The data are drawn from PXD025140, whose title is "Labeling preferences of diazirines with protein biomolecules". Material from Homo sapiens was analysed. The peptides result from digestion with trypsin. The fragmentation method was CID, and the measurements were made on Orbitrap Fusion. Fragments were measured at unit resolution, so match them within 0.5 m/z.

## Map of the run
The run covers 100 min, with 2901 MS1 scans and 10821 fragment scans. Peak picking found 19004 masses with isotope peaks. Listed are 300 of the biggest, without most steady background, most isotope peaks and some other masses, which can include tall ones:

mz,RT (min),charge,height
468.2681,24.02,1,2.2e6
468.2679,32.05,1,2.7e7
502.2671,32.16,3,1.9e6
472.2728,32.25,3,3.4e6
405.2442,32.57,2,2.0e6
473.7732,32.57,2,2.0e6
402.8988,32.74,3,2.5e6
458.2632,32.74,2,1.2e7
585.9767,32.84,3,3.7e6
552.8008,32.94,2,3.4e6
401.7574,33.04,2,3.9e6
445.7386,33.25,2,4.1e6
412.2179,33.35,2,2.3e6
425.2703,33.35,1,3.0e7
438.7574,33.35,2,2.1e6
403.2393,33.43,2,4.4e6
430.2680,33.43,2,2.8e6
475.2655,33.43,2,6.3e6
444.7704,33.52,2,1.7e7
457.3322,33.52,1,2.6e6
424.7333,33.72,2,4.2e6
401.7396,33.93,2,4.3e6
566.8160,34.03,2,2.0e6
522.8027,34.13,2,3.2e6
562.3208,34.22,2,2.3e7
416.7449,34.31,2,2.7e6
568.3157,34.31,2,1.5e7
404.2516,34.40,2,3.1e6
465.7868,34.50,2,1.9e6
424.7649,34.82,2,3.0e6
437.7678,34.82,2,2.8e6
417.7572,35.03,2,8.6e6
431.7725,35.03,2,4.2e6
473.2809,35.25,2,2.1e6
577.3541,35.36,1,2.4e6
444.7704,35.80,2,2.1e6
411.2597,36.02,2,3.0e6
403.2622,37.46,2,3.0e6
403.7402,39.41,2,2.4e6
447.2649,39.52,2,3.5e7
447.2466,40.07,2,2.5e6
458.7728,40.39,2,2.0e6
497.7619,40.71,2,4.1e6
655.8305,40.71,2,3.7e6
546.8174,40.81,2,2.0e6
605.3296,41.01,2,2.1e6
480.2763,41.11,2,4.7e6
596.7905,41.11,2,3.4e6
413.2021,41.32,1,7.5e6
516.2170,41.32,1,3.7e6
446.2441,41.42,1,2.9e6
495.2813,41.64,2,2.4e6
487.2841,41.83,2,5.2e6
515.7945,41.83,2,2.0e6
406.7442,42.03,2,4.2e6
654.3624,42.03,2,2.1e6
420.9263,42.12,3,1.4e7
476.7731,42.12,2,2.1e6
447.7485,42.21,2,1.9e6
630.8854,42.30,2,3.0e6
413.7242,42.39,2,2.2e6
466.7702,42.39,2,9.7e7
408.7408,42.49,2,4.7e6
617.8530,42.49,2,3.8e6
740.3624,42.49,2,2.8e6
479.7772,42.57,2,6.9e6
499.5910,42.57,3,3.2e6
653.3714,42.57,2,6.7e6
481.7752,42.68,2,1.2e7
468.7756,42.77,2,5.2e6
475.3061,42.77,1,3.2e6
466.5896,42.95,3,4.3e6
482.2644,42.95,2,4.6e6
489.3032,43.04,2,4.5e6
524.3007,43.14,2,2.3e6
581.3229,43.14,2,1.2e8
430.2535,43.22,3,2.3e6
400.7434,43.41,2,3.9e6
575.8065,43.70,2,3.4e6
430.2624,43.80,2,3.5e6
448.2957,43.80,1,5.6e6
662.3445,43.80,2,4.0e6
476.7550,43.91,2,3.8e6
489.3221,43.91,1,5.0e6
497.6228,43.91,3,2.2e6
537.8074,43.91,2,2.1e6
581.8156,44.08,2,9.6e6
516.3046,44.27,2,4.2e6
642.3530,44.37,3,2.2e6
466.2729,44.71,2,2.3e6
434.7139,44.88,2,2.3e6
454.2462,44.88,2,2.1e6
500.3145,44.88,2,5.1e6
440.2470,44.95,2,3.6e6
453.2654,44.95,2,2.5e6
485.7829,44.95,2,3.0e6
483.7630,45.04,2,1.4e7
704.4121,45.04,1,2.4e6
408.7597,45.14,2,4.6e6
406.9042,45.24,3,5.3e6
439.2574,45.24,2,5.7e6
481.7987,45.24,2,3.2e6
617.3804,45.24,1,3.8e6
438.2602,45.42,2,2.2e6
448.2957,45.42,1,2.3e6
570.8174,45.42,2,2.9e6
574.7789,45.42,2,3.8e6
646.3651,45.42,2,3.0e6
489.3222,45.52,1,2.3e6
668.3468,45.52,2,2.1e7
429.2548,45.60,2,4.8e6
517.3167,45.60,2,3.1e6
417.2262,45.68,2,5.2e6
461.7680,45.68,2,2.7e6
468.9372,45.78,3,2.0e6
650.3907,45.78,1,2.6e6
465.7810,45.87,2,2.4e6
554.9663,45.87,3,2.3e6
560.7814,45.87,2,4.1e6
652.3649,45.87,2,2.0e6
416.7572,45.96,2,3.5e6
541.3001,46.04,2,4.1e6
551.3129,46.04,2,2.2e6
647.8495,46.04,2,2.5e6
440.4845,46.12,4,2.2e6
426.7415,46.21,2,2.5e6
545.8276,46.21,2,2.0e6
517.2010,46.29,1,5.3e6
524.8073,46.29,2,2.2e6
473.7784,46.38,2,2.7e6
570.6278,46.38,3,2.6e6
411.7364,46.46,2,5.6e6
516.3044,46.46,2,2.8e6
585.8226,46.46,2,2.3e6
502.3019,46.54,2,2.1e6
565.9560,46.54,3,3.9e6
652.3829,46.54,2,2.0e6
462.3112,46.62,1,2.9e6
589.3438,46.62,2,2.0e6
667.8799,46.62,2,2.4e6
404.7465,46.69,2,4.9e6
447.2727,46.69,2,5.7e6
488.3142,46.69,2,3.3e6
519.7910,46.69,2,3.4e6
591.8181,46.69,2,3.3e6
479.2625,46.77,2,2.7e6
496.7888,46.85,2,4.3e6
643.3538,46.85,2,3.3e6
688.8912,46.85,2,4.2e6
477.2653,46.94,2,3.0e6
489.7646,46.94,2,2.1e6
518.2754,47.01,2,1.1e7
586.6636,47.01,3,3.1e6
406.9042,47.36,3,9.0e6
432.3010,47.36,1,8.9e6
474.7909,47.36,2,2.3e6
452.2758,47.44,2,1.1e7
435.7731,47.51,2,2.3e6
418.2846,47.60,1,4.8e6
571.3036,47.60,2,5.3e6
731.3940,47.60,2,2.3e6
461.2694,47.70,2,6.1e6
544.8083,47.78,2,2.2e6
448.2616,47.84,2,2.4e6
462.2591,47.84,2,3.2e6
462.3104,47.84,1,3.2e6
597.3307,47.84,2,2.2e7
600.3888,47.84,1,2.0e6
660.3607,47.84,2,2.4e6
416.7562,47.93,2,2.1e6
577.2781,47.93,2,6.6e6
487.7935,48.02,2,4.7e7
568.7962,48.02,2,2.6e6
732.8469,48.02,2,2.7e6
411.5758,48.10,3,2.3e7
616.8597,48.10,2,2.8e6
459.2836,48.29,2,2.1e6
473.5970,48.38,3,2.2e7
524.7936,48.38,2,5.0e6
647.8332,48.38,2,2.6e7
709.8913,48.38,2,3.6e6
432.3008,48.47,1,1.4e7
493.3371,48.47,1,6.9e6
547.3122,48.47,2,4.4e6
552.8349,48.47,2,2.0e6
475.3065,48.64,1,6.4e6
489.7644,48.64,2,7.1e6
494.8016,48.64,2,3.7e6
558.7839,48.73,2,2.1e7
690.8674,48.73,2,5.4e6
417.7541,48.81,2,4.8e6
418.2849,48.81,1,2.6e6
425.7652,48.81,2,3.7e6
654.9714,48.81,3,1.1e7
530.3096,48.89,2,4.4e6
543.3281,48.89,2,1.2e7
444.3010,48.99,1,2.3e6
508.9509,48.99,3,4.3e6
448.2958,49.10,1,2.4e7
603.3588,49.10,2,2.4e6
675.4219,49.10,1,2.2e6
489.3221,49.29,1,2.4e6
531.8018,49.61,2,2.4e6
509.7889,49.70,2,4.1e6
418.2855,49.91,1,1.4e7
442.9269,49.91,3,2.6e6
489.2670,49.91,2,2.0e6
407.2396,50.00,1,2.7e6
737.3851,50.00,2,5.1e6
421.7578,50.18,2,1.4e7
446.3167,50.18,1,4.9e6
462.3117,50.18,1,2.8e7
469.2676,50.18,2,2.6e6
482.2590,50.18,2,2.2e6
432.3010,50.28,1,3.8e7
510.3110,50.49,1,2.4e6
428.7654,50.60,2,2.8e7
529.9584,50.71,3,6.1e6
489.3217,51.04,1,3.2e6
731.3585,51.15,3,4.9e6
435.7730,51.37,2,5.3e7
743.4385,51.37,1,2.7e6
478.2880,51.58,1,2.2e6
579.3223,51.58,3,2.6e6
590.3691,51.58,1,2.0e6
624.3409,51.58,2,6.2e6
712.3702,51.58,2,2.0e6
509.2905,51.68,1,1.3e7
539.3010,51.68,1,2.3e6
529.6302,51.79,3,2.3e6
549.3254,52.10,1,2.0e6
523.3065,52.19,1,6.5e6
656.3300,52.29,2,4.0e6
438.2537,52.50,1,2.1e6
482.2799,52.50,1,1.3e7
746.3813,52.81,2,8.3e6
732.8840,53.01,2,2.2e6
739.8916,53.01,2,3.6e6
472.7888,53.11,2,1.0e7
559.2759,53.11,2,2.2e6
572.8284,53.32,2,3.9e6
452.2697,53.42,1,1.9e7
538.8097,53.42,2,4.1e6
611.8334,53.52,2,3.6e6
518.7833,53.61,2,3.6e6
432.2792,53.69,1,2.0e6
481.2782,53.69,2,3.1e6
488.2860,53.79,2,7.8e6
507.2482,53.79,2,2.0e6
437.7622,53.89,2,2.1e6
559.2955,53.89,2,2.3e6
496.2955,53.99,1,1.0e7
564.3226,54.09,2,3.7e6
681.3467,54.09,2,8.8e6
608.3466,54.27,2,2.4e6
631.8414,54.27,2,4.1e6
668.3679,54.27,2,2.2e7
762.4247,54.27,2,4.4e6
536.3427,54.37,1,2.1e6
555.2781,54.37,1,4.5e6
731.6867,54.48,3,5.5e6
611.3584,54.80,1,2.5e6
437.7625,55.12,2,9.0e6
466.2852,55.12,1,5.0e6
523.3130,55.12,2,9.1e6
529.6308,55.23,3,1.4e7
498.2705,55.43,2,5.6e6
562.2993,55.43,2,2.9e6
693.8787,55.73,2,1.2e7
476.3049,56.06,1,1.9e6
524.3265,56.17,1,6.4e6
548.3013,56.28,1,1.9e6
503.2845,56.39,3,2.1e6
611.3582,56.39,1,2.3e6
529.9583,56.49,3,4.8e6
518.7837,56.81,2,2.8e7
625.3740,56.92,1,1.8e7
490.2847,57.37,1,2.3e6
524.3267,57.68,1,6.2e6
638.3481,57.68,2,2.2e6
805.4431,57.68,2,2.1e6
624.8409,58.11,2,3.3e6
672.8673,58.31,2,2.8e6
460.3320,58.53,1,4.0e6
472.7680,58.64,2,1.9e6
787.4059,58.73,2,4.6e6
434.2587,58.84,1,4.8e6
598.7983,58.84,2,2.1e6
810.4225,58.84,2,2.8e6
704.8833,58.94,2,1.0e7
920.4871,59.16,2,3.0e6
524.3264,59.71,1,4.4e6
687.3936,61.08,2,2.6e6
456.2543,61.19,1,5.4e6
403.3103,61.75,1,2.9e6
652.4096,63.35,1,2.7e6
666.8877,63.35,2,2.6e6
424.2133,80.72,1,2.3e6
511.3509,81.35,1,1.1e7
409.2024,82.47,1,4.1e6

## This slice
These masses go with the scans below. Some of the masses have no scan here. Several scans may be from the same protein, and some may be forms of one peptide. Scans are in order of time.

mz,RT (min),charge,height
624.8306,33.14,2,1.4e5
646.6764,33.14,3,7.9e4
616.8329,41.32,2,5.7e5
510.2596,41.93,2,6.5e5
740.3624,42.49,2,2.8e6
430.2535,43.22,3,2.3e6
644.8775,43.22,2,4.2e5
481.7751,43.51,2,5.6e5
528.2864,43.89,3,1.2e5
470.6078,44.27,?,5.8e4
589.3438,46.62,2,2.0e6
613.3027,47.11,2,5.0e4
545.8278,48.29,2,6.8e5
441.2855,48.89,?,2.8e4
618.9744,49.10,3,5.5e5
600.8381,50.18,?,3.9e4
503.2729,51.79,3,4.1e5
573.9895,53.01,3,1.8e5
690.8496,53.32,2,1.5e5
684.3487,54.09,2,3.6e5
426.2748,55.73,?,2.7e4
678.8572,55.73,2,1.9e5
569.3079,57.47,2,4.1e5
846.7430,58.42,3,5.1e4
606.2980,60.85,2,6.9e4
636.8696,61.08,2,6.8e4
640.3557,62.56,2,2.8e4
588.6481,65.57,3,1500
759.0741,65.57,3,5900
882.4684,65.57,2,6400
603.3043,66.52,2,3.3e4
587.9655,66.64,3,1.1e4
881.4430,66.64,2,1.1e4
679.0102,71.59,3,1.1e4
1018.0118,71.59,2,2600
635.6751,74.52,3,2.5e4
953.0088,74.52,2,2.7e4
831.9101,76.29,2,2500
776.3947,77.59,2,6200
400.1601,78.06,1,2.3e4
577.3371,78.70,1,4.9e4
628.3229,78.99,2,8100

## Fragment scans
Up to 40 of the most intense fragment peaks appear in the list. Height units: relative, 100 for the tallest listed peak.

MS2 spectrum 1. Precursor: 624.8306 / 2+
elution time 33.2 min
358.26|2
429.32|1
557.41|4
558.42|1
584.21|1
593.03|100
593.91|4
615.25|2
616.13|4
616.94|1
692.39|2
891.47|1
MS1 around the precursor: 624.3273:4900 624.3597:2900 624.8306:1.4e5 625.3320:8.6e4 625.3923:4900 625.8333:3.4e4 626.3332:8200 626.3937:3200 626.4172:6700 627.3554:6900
Top candidate: (tmt)-QAQPTTM(ox)AR (80%)
Peaks accounted for:
692.39 y6+
358.26 b1+
429.32 b2+
557.41 b3+
616.13 p-H2O++
558.42 b3+ isotope

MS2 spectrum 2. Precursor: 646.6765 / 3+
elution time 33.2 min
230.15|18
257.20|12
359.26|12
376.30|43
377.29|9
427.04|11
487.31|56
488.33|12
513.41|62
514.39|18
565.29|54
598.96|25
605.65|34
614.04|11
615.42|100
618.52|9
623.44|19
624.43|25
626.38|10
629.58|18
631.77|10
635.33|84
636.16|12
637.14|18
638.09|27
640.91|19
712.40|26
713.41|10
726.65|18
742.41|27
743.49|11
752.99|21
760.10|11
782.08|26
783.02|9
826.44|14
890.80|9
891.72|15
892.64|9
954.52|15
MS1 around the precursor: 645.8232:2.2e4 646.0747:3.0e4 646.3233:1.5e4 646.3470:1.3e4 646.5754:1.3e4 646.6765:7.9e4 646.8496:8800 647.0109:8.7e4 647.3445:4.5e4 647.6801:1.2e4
Top candidate: (tmt)-EQPQNQNQTQHK(tmt) (99%)
Peaks accounted for:
376.30 y1+
513.41 y2+
257.20 y2++
742.41 y4+
614.04 y8++
726.65 y10++
359.26 b1+
487.31 b2+
712.40 b4+
826.44 b5+
954.52 b6+
598.96 b8++
782.08 b11++
623.44 y3-H2O+
624.43 y3-NH3+
377.29 y1+ isotope
488.33 b2+ isotope
514.39 y2+ isotope
743.49 y4+ isotope

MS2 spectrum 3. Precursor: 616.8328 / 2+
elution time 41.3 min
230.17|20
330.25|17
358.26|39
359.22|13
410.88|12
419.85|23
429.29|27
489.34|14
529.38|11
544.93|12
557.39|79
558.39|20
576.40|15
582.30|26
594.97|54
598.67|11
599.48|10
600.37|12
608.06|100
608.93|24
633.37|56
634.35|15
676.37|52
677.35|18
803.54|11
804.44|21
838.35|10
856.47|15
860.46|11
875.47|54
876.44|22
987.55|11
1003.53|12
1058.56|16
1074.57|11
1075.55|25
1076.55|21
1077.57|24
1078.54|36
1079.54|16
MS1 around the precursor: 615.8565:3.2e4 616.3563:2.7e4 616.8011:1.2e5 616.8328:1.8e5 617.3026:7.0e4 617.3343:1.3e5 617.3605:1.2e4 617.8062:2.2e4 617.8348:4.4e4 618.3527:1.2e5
Top candidate: (tmt)-QAQPTTMAR (99%)
Peaks accounted for:
676.37 y6+
804.44 y7+
875.47 y8+
358.26 b1+
429.29 b2+
557.39 b3+
856.47 b6+
987.55 b7+
1058.56 b8+
330.25 a1+
529.38 a3+
608.06 p-H2O++
558.39 b3+ isotope
677.35 y6+ isotope
876.44 y8+ isotope

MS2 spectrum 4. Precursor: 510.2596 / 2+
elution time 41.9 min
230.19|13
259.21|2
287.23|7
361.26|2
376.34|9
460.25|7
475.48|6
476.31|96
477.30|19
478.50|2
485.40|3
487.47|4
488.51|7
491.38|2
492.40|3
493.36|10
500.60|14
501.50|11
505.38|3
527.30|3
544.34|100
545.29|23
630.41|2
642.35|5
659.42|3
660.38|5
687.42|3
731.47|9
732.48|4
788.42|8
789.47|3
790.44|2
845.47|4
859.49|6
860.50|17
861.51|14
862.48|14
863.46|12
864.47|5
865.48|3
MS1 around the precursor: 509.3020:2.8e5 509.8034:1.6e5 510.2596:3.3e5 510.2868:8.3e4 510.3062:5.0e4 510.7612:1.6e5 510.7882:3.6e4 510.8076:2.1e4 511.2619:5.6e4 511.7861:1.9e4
Top candidate: (tmt)-MDPNTGR (80%)
Peaks accounted for:
544.34 y5+
361.26 b1+
476.31 b2+
687.42 b4+
788.42 b5+
845.47 b6+
527.30 y5-NH3+
642.35 y6-NH3+
477.30 b2+ isotope
789.47 b5+ isotope

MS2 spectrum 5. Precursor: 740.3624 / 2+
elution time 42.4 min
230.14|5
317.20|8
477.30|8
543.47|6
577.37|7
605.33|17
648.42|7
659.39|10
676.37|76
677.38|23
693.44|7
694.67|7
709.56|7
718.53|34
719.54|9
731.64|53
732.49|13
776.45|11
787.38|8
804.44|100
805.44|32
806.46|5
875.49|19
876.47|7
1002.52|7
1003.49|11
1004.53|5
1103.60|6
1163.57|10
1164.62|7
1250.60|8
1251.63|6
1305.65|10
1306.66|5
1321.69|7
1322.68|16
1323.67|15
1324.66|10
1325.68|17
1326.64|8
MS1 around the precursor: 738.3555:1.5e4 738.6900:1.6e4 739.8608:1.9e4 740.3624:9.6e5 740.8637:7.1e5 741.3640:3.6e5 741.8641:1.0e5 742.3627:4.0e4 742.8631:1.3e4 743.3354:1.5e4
Against scan 3, this peptide measures about 247.06 Da heavier. Recurring here: scan 3's y7+ and y8+. Shifted by that mass: that scan's b1+ to 605.33 (b3+ here), b6+ to 1103.60 (b8+ here), b8+ to 1305.65 (b10+ here).
Top candidate: (tmt)-SC(cam)QAQPTTMAR (99%)
Peaks accounted for:
804.44 y7+
875.49 y8+
1003.49 y9+
1163.57 y10+
317.20 b1+
477.30 b2+
605.33 b3+
1002.52 b7+
1103.60 b8+
1305.65 b10+
577.37 a3+
648.42 a4+
776.45 a5+
659.39 b4-NH3+ or y6-NH3+
676.37 y6+ or b4+
731.64 p-H2O++
805.44 y7+ isotope
876.47 y8+ isotope
1004.53 y9+ isotope
1164.62 y10+ isotope
1306.66 b10+ isotope

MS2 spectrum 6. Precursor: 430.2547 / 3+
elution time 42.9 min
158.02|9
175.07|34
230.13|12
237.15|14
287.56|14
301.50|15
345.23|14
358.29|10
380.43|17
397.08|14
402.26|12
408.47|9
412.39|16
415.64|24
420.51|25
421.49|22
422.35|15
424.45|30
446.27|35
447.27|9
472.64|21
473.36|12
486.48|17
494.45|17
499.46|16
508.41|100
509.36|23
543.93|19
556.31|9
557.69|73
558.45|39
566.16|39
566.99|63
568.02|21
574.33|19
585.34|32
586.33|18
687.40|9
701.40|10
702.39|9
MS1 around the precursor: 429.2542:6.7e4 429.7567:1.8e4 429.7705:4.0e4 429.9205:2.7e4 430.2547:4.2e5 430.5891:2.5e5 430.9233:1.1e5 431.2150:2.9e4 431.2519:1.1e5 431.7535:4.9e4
Top candidate: (tmt)-SREIQTAVR (99%)
Peaks accounted for:
175.07 y1+
345.23 y3+
446.27 y4+
287.56 y5++
687.40 y6+
473.36 b2+
237.15 b2++
358.29 b4++
472.64 b6++
508.41 b7++
557.69 b8++
585.34 b3-NH3+
499.46 b7-H2O++
574.33 y5+ or a3+
424.45 p-H2O+++
447.27 y4+ isotope

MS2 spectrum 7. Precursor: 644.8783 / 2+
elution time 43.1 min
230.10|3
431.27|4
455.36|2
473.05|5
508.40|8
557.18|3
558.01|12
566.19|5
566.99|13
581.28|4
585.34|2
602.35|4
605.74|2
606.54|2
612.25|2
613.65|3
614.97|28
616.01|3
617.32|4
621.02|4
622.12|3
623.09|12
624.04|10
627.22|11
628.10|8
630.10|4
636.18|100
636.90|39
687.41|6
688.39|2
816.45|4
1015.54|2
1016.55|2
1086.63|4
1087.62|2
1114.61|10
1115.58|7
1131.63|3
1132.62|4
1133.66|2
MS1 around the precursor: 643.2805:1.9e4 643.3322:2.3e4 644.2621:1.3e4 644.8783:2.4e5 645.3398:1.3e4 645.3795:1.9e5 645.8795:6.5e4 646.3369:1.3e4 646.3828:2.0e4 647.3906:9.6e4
Top candidate: (tmt)-SREIQTAVR (95%)
Peaks accounted for:
816.45 y7+
602.35 b3+
1015.54 b7+
508.40 b7++
1114.61 b8+
558.01 b8++
455.36 b2-H2O+
585.34 b3-NH3+
1086.63 a8+
636.18 p-H2O++
1016.55 b7+ isotope
1115.58 b8+ isotope

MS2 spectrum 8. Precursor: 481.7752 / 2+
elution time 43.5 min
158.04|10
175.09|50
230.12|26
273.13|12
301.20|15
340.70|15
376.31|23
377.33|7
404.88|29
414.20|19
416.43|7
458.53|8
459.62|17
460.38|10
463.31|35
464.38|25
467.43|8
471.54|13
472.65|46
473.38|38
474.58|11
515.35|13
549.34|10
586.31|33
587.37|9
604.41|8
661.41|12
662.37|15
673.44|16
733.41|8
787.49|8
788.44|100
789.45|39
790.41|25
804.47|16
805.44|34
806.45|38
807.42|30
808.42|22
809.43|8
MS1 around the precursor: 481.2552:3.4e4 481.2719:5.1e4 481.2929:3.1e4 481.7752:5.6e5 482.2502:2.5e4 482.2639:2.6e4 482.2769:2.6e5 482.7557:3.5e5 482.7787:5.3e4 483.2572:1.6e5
Top candidate: (tmt)-ALTASDR (99%)
Peaks accounted for:
175.09 y1+
549.34 y5+
662.37 y6+
301.20 b1+
414.20 b2+
515.35 b3+
586.31 b4+
673.44 b5+
788.44 b6+
158.04 y1-NH3+
273.13 y2-NH3+ or a1+
472.65 p-H2O++
587.37 b4+ isotope
789.45 b6+ isotope

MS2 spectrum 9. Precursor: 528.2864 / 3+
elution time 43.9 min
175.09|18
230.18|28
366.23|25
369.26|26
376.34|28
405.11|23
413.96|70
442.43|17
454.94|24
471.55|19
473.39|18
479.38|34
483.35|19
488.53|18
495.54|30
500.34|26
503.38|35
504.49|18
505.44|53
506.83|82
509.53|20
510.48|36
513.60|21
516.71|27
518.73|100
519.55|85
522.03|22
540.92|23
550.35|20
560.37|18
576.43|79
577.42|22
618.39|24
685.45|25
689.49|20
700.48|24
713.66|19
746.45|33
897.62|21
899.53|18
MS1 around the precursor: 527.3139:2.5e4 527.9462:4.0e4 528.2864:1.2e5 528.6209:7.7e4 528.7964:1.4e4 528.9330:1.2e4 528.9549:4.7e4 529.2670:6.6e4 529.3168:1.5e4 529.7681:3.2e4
Top candidate: (tmt)-IATQGHQDQSIR (99%)
Peaks accounted for:
175.09 y1+
503.38 y4+
618.39 y5+
746.45 y6+
442.43 y7++
700.48 b5+
483.35 b7++
540.92 b8++

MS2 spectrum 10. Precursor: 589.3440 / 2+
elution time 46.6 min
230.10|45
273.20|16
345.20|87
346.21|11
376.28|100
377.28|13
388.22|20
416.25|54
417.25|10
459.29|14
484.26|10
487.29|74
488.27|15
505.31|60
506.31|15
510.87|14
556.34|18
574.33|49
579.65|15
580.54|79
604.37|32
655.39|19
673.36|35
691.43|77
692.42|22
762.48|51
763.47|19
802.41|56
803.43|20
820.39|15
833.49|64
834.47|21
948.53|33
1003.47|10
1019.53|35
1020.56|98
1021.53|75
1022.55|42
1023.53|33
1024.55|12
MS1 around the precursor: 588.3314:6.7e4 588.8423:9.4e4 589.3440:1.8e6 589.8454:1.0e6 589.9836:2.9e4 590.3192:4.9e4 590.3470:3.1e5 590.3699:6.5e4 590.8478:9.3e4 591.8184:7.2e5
Top candidate: (tmt)-DAASVEK(tmt) (99%)
Peaks accounted for:
376.28 y1+
505.31 y2+
604.37 y3+
691.43 y4+
762.48 y5+
833.49 y6+
345.20 b1+
416.25 b2+
487.29 b3+
574.33 b4+
673.36 b5+
802.41 b6+
556.34 b4-H2O+
655.39 b5-H2O+
388.22 a2+
459.29 a3+
580.54 p-H2O++
377.28 y1+ isotope
417.25 b2+ isotope
506.31 y2+ isotope
692.42 y4+ isotope
763.47 y5+ isotope
803.43 b6+ isotope
834.47 y6+ isotope

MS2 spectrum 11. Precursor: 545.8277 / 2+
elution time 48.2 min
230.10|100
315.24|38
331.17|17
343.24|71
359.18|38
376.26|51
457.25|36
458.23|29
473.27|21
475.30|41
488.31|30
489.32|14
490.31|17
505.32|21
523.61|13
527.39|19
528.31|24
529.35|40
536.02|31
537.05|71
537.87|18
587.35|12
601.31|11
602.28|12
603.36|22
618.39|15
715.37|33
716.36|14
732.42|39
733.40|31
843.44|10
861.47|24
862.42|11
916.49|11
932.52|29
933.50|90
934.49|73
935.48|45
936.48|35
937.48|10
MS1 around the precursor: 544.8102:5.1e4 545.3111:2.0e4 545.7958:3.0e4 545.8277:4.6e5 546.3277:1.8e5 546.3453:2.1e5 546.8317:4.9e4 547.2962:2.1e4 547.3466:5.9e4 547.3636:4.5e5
Top candidate: (tmt)-IM(ox)LELAR (98%)
Peaks accounted for:
359.18 y3+
488.31 y4+
601.31 y5+
343.24 b1+
490.31 b2+
603.36 b3+
732.42 b4+
916.49 b6+
473.27 b2-NH3+
315.24 a1+
537.05 p-H2O++
489.32 y4+ isotope

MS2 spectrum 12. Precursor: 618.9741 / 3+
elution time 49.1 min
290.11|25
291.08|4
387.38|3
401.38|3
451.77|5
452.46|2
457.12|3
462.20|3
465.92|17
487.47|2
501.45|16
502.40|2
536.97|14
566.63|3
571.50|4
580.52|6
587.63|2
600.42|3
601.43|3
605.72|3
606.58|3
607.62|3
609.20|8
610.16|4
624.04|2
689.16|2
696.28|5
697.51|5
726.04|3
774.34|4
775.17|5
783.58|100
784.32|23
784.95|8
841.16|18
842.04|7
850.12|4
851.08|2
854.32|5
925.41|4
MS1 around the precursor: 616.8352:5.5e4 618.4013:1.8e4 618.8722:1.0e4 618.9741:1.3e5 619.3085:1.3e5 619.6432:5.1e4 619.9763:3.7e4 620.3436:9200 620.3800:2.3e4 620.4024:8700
Top candidate: (tmt)-RLSSQEAASSFGDDR (99%)
Peaks accounted for:
290.11 y2+
462.20 y4+
609.20 y5+
696.28 y6+
854.32 y8+
925.41 y9+
465.92 b6++
501.45 b7++
536.97 b8++
697.51 b11++
726.04 b12++
783.58 b13++
841.16 b14++
784.32 b5-NH3+
610.16 y5+ isotope

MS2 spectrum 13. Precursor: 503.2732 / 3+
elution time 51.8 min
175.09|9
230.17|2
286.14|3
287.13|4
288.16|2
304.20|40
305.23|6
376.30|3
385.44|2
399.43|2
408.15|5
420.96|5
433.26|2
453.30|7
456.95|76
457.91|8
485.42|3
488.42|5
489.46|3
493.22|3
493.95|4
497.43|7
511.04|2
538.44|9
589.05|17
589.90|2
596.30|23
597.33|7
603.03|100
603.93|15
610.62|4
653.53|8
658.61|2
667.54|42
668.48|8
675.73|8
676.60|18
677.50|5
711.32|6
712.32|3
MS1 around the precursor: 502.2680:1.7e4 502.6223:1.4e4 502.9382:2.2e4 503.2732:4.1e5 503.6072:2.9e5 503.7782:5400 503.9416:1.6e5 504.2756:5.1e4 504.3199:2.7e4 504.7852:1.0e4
Top candidate: (tmt)-QRLGLDYEER (99%)
Peaks accounted for:
175.09 y1+
304.20 y2+
433.26 y3+
596.30 y4+
711.32 y5+
399.43 b5++
456.95 b6++
538.44 b7++
603.03 b8++
667.54 b9++
286.14 y2-H2O+
287.13 y2-NH3+
597.33 y4+ isotope
712.32 y5+ isotope

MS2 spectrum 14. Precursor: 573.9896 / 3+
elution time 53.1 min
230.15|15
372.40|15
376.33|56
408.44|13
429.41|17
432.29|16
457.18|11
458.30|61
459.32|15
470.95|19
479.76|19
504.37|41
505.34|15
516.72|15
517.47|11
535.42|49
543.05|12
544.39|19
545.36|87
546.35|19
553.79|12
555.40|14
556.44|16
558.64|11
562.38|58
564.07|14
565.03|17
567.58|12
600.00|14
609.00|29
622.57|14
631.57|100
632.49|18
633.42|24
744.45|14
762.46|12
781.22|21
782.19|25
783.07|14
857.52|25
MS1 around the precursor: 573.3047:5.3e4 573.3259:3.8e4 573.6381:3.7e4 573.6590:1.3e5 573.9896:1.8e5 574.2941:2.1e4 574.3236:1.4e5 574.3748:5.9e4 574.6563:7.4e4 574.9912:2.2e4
Top candidate: (tmt)-TVEGAGLTEEQK(tmt) (99%)
Peaks accounted for:
376.33 y1+
504.37 y2+
633.42 y3+
762.46 y4+
432.29 y5++
517.47 y7++
744.45 b6+
857.52 b7+
429.41 b7++
609.00 b10++
470.95 b8-H2O++
535.42 b9-H2O++
600.00 b10-H2O++
479.76 b8++ or y6-H2O++
505.34 y2+ isotope

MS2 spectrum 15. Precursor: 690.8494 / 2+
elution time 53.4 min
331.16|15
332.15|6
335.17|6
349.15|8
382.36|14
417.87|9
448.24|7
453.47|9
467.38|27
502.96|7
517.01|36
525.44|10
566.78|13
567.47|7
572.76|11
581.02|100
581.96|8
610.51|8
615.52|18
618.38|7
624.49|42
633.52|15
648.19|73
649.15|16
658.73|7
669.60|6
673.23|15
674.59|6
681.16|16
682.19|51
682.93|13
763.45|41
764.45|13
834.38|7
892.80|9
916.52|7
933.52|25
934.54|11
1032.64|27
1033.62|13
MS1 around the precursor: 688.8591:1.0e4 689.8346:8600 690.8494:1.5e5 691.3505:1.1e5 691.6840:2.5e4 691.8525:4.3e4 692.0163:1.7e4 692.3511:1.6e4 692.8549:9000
Top candidate: (tmt)-RFDDAVVQSD (99%)
Peaks accounted for:
349.15 y3+
448.24 y4+
618.38 y6+
648.19 b3+
763.45 b4+
834.38 b5+
417.87 b5++
933.52 b6+
467.38 b6++
1032.64 b7+
517.01 b7++
581.02 b8++
624.49 b9++
331.16 y3-H2O+
916.52 b6-NH3+
682.19 p-H2O++
649.15 b3+ isotope
764.45 b4+ isotope
934.54 b6+ isotope
1033.62 b7+ isotope

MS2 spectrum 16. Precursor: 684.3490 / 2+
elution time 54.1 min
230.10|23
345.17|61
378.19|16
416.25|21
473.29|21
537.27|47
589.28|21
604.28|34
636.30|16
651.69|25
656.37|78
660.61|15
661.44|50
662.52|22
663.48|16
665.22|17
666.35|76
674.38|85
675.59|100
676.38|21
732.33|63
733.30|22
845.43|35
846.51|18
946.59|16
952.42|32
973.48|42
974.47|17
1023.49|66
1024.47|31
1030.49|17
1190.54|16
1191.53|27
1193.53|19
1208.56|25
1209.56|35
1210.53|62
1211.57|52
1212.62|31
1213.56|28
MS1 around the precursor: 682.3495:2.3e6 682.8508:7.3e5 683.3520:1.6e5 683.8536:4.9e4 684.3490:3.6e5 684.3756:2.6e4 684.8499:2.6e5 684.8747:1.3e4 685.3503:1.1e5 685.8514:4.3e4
Top candidate: (tmt)-DAGMQLQGYR (99%)
Peaks accounted for:
636.30 y5+
952.42 y8+
1023.49 y9+
345.17 b1+
416.25 b2+
473.29 b3+
604.28 b4+
732.33 b5+
845.43 b6+
973.48 b7+
1030.49 b8+
1193.53 b9+
378.19 y3-NH3+
675.59 p-H2O++
733.30 b5+ isotope
846.51 b6+ isotope
974.47 b7+ isotope
1024.47 y9+ isotope

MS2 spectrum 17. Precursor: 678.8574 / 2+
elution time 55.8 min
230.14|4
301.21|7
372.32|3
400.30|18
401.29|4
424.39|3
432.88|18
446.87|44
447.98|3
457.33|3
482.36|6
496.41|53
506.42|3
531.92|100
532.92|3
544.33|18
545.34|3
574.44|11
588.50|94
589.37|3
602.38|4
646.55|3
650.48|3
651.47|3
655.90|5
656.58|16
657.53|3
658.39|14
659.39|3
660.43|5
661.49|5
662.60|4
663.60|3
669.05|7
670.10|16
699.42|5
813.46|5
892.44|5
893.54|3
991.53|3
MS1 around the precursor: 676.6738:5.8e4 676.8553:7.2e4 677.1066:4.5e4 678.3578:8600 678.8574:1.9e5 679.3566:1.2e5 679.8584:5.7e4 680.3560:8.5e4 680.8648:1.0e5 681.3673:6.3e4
Top candidate: (tmt)-QADNPHVALY (99%)
Peaks accounted for:
602.38 y5+
699.42 y6+
813.46 y7+
544.33 b3+
658.39 b4+
892.44 b6+
446.87 b6++
991.53 b7+
496.41 b7++
531.92 b8++
588.50 b9++
670.10 p-H2O++
545.34 b3+ isotope
659.39 b4+ isotope
893.54 b6+ isotope

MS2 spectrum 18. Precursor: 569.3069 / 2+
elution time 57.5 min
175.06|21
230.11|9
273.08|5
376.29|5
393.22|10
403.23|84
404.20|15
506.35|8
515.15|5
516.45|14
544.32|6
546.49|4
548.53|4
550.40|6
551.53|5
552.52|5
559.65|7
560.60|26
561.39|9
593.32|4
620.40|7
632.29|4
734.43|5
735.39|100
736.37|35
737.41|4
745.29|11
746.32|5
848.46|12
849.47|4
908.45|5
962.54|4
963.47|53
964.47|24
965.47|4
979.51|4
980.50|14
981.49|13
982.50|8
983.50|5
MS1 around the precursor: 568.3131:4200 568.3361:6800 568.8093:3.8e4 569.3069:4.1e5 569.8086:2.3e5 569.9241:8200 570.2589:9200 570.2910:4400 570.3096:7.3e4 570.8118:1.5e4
Top candidate: (tmt)-YLNDLDR (99%)
Peaks accounted for:
175.06 y1+
403.23 y3+
632.29 y5+
745.29 y6+
393.22 b1+
506.35 b2+
620.40 b3+
735.39 b4+
848.46 b5+
963.47 b6+
273.08 y2-NH3+
560.60 p-H2O++
404.20 y3+ isotope
736.37 b4+ isotope
746.32 y6+ isotope
849.47 b5+ isotope
964.47 b6+ isotope

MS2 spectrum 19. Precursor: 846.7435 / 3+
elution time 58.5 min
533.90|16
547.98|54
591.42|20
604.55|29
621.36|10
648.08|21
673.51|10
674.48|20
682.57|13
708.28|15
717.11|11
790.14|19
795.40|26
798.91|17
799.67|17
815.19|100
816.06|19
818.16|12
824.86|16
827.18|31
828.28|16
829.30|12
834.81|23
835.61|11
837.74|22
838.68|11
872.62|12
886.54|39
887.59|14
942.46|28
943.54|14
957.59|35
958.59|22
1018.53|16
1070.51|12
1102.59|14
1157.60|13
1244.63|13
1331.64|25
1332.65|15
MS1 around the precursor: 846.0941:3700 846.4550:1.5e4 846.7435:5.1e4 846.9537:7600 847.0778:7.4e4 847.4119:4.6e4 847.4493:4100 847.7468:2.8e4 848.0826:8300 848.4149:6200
Top candidate: (tmt)-LLEGEDAHLSSSQFSSGSQSSR (99%)
Peaks accounted for:
621.36 y6+
708.28 y7+
795.40 y8+
942.46 y9+
1070.51 y10+
1157.60 y11+
1244.63 y12+
1331.64 y13+
827.18 y16++
886.54 b6+
957.59 b7+
547.98 b8++
604.55 b9++
648.08 b10++
798.91 b13++
872.62 b14++
682.57 b11-H2O++
790.14 b13-H2O++
887.59 b6+ isotope
943.54 y9+ isotope
958.59 b7+ isotope
1332.65 y13+ isotope

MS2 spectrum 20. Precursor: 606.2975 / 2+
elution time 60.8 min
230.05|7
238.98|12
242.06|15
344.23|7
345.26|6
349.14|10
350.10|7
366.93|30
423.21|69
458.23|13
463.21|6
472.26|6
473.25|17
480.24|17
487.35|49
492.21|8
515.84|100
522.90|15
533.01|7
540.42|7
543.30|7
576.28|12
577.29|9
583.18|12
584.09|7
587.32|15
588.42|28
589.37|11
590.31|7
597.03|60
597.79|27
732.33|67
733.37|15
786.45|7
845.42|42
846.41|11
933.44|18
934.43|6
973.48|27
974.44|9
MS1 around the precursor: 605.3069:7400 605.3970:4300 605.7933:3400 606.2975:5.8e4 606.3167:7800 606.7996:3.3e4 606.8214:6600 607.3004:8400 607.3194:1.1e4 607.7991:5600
Compared with scan 16, this peptide measures about 156.10 Da lighter. The peaks in common include scan 16's b3+, b5+, b6+ and b7+. Moved by the same mass: that scan's y5+ to 480.24 (y4+ here).
Top candidate: (tmt)-DAGMQLQGY (99%)
Peaks accounted for:
238.98 y2+
480.24 y4+
473.25 b3+
732.33 b5+
845.42 b6+
973.48 b7+
349.14 y3-H2O+
463.21 y4-NH3+
576.28 a4+
597.03 p-H2O++
733.37 b5+ isotope
846.41 b6+ isotope
974.44 b7+ isotope

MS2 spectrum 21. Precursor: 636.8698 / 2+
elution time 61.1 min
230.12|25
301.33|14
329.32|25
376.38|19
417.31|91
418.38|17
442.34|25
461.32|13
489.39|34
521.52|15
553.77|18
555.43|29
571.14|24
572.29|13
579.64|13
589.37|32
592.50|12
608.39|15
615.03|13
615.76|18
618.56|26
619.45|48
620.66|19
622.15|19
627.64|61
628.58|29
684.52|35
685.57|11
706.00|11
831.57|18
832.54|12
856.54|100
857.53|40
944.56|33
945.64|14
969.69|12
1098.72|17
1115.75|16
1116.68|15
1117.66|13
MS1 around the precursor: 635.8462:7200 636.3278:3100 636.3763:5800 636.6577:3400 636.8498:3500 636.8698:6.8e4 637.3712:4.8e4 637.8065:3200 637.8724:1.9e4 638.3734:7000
Top candidate: (tmt)-VIIEGDLER (99%)
Peaks accounted for:
417.31 y3+
589.37 y5+
831.57 y7+
944.56 y8+
329.32 b1+
442.34 b2+
555.43 b3+
684.52 b4+
856.54 b6+
969.69 b7+
1098.72 b8+
301.33 a1+
627.64 p-H2O++
418.38 y3+ isotope
685.57 b4+ isotope
832.54 y7+ isotope
857.53 b6+ isotope
945.64 y8+ isotope

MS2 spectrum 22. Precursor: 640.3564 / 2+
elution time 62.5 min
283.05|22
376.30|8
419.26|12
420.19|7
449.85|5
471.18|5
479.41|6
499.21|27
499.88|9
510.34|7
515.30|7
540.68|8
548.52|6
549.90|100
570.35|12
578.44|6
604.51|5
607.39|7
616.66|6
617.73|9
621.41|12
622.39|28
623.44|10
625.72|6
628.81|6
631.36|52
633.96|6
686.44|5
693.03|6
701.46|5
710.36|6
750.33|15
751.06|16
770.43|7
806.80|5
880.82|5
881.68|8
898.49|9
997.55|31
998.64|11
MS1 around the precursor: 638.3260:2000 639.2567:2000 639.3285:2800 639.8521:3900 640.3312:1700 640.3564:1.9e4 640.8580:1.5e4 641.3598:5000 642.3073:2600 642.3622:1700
Top candidate: (tmt)-QLVAEQVTY (99%)
Peaks accounted for:
283.05 y2+
510.34 y4+
710.36 y6+
471.18 b2+
570.35 b3+
770.43 b5+
898.49 b6+
997.55 b7+
631.36 p-H2O++
998.64 b7+ isotope

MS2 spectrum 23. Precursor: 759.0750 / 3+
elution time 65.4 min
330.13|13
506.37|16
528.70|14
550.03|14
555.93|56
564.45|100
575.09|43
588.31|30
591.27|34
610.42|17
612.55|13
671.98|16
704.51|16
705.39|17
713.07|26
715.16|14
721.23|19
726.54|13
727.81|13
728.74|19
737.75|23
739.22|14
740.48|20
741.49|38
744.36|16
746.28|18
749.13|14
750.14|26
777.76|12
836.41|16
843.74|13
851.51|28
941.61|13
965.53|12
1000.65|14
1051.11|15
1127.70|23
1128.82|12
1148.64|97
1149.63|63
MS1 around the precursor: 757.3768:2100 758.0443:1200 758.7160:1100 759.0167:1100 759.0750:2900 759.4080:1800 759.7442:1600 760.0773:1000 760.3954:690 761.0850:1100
Top candidate: NQK(tmt)VVEEAPSIFLDAETR (90%)
Peaks accounted for:
591.27 y5+
851.51 y7+
1148.64 y10+
575.09 y10++
610.42 y11++
721.23 y17+++
1127.70 b8+
564.45 b8++
713.07 b11++
1000.65 b16++
1051.11 b17++
1128.82 b8+ isotope
1149.63 y10+ isotope

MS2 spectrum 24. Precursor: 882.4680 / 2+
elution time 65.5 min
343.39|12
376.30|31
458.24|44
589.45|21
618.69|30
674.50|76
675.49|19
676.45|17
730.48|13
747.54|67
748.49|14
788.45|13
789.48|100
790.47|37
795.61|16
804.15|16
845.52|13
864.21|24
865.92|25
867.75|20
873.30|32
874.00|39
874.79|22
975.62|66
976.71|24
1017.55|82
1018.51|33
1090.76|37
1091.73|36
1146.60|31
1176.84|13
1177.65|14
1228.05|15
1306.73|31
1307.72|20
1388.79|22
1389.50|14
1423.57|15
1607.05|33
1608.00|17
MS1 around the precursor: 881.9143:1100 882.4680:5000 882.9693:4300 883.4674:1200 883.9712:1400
Top candidate: (tmt)-LDTDDLDEIEK(tmt) (99%)
Peaks accounted for:
376.30 y1+
747.54 y4+
975.62 y6+
1090.76 y7+
1306.73 y9+
343.39 b1+
458.24 b2+
674.50 b4+
789.48 b5+
1017.55 b7+
1146.60 b8+
1388.79 b10+
730.48 y4-NH3+
845.52 y5-NH3+
873.30 p-H2O++
675.49 b4+ isotope
748.49 y4+ isotope
790.47 b5+ isotope
976.71 y6+ isotope
1018.51 b7+ isotope
1307.72 y9+ isotope

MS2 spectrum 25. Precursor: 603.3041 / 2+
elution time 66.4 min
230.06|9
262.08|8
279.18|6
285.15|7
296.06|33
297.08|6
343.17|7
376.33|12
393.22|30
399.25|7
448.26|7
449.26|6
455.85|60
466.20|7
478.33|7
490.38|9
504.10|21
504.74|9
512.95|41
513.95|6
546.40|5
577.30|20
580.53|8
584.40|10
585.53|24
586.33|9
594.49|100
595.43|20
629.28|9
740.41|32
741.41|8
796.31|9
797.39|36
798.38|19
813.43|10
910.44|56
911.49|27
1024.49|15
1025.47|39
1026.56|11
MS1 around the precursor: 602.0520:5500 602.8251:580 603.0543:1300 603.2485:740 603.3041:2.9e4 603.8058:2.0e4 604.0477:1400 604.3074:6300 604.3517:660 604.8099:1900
Top candidate: (tmt)-YPSYGLNY (99%)
Peaks accounted for:
296.06 y2+
466.20 y4+
629.28 y5+
813.43 y7+
393.22 b1+
490.38 b2+
577.30 b3+
740.41 b4+
797.39 b5+
910.44 b6+
1024.49 b7+
279.18 y2-NH3+
448.26 y4-H2O+
796.31 y7-NH3+
594.49 p-H2O++
741.41 b4+ isotope
798.38 b5+ isotope
911.49 b6+ isotope

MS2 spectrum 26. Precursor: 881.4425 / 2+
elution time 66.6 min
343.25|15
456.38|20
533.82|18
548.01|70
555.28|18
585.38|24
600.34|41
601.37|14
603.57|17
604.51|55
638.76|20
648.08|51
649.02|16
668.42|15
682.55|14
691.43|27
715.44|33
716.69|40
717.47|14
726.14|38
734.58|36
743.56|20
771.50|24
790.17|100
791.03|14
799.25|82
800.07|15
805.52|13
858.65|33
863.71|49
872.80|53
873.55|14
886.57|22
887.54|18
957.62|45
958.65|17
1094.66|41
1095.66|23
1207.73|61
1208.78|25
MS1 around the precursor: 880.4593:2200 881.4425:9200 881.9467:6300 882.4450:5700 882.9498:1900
Compared with scan 19, the neutral mass is about 776.34 Da lighter. The peaks in common include that scan's b6+, b7+, b8++, b9++, b10++ and b13++. Moved by the same mass: that scan's y13+ to 555.28 (y5+ here).
Top candidate: (tmt)-LLEGEDAHLSSSQF (99%)
Peaks accounted for:
555.28 y5+
668.42 y6+
805.52 y7+
343.25 b1+
456.38 b2+
585.38 b3+
771.50 b5+
886.57 b6+
957.62 b7+
1094.66 b8+
548.01 b8++
1207.73 b9+
604.51 b9++
648.08 b10++
691.43 b11++
799.25 b13++
743.56 a5+
872.80 p-H2O++
958.65 b7+ isotope
1095.66 b8+ isotope
1208.78 b9+ isotope

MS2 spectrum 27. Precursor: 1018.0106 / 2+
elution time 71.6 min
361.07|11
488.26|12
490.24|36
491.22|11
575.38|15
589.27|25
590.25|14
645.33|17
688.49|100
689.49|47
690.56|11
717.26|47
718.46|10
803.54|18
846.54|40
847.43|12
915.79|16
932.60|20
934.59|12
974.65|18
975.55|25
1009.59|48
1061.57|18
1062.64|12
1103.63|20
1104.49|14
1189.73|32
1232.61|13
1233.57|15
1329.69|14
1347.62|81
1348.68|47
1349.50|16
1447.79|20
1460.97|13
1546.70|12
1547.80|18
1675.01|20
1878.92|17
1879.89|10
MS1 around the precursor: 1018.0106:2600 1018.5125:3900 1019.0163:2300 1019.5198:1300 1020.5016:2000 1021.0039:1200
Top candidate: (tmt)-MEVQEQEEDISSLIR (99%)
Peaks accounted for:
488.26 y4+
575.38 y5+
688.49 y6+
803.54 y7+
932.60 y8+
1061.57 y9+
1189.73 y10+
1675.01 y14+
490.24 b2+
589.27 b3+
717.26 b4+
846.54 b5+
974.65 b6+
1103.63 b7+
1232.61 b8+
1347.62 b9+
1547.80 b11+
1329.69 b9-H2O+
491.22 b2+ isotope
689.49 y6+ isotope
718.46 b4+ isotope
847.43 b5+ isotope
1062.64 y9+ isotope
1104.49 b7+ isotope
1348.68 b9+ isotope

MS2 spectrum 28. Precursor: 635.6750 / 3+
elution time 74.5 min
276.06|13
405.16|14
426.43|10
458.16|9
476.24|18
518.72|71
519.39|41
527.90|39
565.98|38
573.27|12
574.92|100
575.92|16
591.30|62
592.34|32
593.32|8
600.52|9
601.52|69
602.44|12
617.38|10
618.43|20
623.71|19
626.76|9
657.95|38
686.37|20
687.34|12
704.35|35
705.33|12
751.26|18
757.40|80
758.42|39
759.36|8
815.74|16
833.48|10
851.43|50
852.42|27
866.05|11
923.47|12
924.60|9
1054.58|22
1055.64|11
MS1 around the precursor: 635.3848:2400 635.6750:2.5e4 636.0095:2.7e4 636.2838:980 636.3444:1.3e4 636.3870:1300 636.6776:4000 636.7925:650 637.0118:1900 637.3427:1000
Relative to scan 23, this peptide measures about 370.20 Da lighter. The peaks in common include that scan's y5+, y7+ and y10++. Shifted by that mass, divided by the ion's charge: that scan's b8+ to 757.40 (b5+ here), b11++ to 527.90 (b8++ here), b16++ to 815.74 (b13++ here), b17++ to 866.05 (b14++ here).
Top candidate: (tmt)-VVEEAPSIFLDAETR (99%)
Peaks accounted for:
276.06 y2+
405.16 y3+
476.24 y4+
591.30 y5+
704.35 y6+
851.43 y7+
426.43 y7++
574.92 y10++
686.37 b4+
757.40 b5+
1054.58 b8+
527.90 b8++
601.52 b9++
657.95 b10++
751.26 b12++
815.74 b13++
866.05 b14++
458.16 y4-H2O+
573.27 y5-H2O+
923.47 b7-H2O+
518.72 b8-H2O++
705.33 y6+ isotope
758.42 b5+ isotope
852.42 y7+ isotope
924.60 b7-H2O+ isotope
1055.64 b8+ isotope

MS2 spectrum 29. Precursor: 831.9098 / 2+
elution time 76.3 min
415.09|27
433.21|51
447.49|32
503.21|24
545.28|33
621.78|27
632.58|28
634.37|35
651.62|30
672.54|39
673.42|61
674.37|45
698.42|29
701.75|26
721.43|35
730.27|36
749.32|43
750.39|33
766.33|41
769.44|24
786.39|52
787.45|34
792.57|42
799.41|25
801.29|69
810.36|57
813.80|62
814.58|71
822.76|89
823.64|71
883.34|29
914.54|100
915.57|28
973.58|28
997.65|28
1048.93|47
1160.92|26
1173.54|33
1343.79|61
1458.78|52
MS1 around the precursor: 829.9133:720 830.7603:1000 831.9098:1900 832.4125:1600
Top candidate: (tmt)-EGSGIGAIDSNLDW (99%)
Peaks accounted for:
433.21 y3+
634.37 y5+
749.32 y6+
503.21 b3+
673.42 b5+
730.27 b6+
914.54 b8+
1343.79 b12+
1458.78 b13+
822.76 p-H2O++
915.57 b8+ isotope

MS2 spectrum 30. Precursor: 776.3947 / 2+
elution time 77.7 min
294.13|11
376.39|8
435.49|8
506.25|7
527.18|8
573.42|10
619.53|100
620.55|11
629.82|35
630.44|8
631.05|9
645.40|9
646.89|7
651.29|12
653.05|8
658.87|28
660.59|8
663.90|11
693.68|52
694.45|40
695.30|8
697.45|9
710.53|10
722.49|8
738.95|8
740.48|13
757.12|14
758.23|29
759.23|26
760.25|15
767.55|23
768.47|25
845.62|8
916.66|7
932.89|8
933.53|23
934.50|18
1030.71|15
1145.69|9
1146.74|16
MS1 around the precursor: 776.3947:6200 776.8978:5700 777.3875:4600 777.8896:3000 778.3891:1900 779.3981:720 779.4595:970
Top candidate: (tmt)-EFLPEGQDIGAF (99%)
Peaks accounted for:
294.13 y3+
933.53 y9+
506.25 b2+
619.53 b3+
845.62 b5+
1030.71 b7+
1145.69 b8+
916.66 y9-NH3+
767.55 p-H2O++
620.55 b3+ isotope

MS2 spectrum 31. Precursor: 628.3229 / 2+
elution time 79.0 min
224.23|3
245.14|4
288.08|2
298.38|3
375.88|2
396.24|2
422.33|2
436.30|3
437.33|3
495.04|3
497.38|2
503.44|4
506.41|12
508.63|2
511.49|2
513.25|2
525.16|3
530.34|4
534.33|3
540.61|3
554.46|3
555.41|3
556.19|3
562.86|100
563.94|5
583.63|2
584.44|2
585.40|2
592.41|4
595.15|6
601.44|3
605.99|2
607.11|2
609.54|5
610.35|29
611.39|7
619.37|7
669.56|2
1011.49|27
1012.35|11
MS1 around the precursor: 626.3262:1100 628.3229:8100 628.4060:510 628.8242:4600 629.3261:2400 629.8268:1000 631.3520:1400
Top candidate: no reliable match

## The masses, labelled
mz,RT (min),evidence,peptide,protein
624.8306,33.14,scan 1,(tmt)-QAQPTTM(ox)AR (uncertain),"CSN3 of Bos taurus, a contaminant, if the peptide is right"
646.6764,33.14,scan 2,(tmt)-EQPQNQNQTQHK(tmt),UBAP2L
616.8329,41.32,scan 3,(tmt)-QAQPTTMAR,"CSN3 of Bos taurus, a contaminant"
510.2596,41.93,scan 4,(tmt)-MDPNTGR (uncertain),"HNRNPAB, if the peptide is right"
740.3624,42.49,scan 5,(tmt)-SC(cam)QAQPTTMAR,"CSN3 of Bos taurus, a contaminant"
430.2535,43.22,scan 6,(tmt)-SREIQTAVR,H2BC13 (or a close relative)
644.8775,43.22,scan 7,(tmt)-SREIQTAVR,H2BC13 (or a close relative)
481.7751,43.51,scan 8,(tmt)-ALTASDR,PRKDC
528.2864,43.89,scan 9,(tmt)-IATQGHQDQSIR,DDX19A (or a close relative)
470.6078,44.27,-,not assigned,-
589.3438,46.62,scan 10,(tmt)-DAASVEK(tmt),HNRNPAB
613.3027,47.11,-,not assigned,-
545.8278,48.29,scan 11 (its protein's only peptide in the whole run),(tmt)-IM(ox)LELAR,TTC21B (rests on one peptide)
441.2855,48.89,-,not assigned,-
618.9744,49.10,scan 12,(tmt)-RLSSQEAASSFGDDR,PCCA
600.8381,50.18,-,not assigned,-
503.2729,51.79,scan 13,(tmt)-QRLGLDYEER,PHB2
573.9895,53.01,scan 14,(tmt)-TVEGAGLTEEQK(tmt),TGM2
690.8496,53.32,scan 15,(tmt)-RFDDAVVQSD,HSPA8
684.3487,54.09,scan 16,(tmt)-DAGMQLQGYR,GOT2
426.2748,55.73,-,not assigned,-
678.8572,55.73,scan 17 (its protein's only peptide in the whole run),(tmt)-QADNPHVALY,HYOU1 (rests on one peptide)
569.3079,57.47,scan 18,(tmt)-YLNDLDR,GNAI3 (or a close relative)
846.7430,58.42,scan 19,(tmt)-LLEGEDAHLSSSQFSSGSQSSR,"KRT14 (or a close relative), a contaminant"
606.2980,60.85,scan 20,(tmt)-DAGMQLQGY,GOT2
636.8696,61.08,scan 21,(tmt)-VIIEGDLER,TPM3 (or a close relative)
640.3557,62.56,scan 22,(tmt)-QLVAEQVTY,MCM2
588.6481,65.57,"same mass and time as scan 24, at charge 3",(tmt)-LDTDDLDEIEK(tmt),DDX19A (or a close relative)
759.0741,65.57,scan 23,NQK(tmt)VVEEAPSIFLDAETR,PCCA
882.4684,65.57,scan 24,(tmt)-LDTDDLDEIEK(tmt),DDX19A (or a close relative)
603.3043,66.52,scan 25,(tmt)-YPSYGLNY,"CSN3 of Bos taurus, a contaminant"
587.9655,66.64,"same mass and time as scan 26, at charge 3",(tmt)-LLEGEDAHLSSSQF,"KRT14 (or a close relative), a contaminant"
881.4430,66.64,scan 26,(tmt)-LLEGEDAHLSSSQF,"KRT14 (or a close relative), a contaminant"
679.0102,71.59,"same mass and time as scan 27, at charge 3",(tmt)-MEVQEQEEDISSLIR,PRKDC
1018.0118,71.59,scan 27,(tmt)-MEVQEQEEDISSLIR,PRKDC
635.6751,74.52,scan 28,(tmt)-VVEEAPSIFLDAETR,PCCA
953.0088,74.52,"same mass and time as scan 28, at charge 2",(tmt)-VVEEAPSIFLDAETR,PCCA
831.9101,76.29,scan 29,(tmt)-EGSGIGAIDSNLDW,CS
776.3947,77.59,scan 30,(tmt)-EFLPEGQDIGAF,EIF4G1
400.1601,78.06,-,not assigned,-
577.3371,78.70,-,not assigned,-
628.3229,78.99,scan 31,not assigned,-

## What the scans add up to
- Scans 3, 5 and 25: 3 peptides of Kappa-casein (CSN3, P02668, Bos taurus), a common contaminant. These scans cover residues 56-63 and 108-118 of its 190 residues. Scan 1 may belong here too.
- Scans 8 and 27: 2 peptides of DNA-dependent protein kinase catalytic subunit (PRKDC, P78527). These scans cover residues 918-924 and 3218-3232 of its 4128 residues.
- Scans 9 and 24: 2 peptides of ATP-dependent RNA helicase DDX19A (DDX19A, Q9NUU7). These scans cover residues 247-258 and 465-475 of its 478 residues. Each could also come from a close relative.
- Scans 12, 23 and 28: 3 peptides of Propionyl-CoA carboxylase alpha chain, mitochondrial (PCCA, P05165). These scans cover residues 243-257 and 296-313 of its 728 residues.
- Scans 16 and 20: 2 peptides of Aspartate aminotransferase, mitochondrial (GOT2, P00505). These scans cover residues 171-180 of its 430 residues.
- Scans 19 and 26: 2 peptides of Keratin, type I cytoskeletal 14 (KRT14, P02533), a common contaminant. These scans cover residues 418-439 of its 472 residues.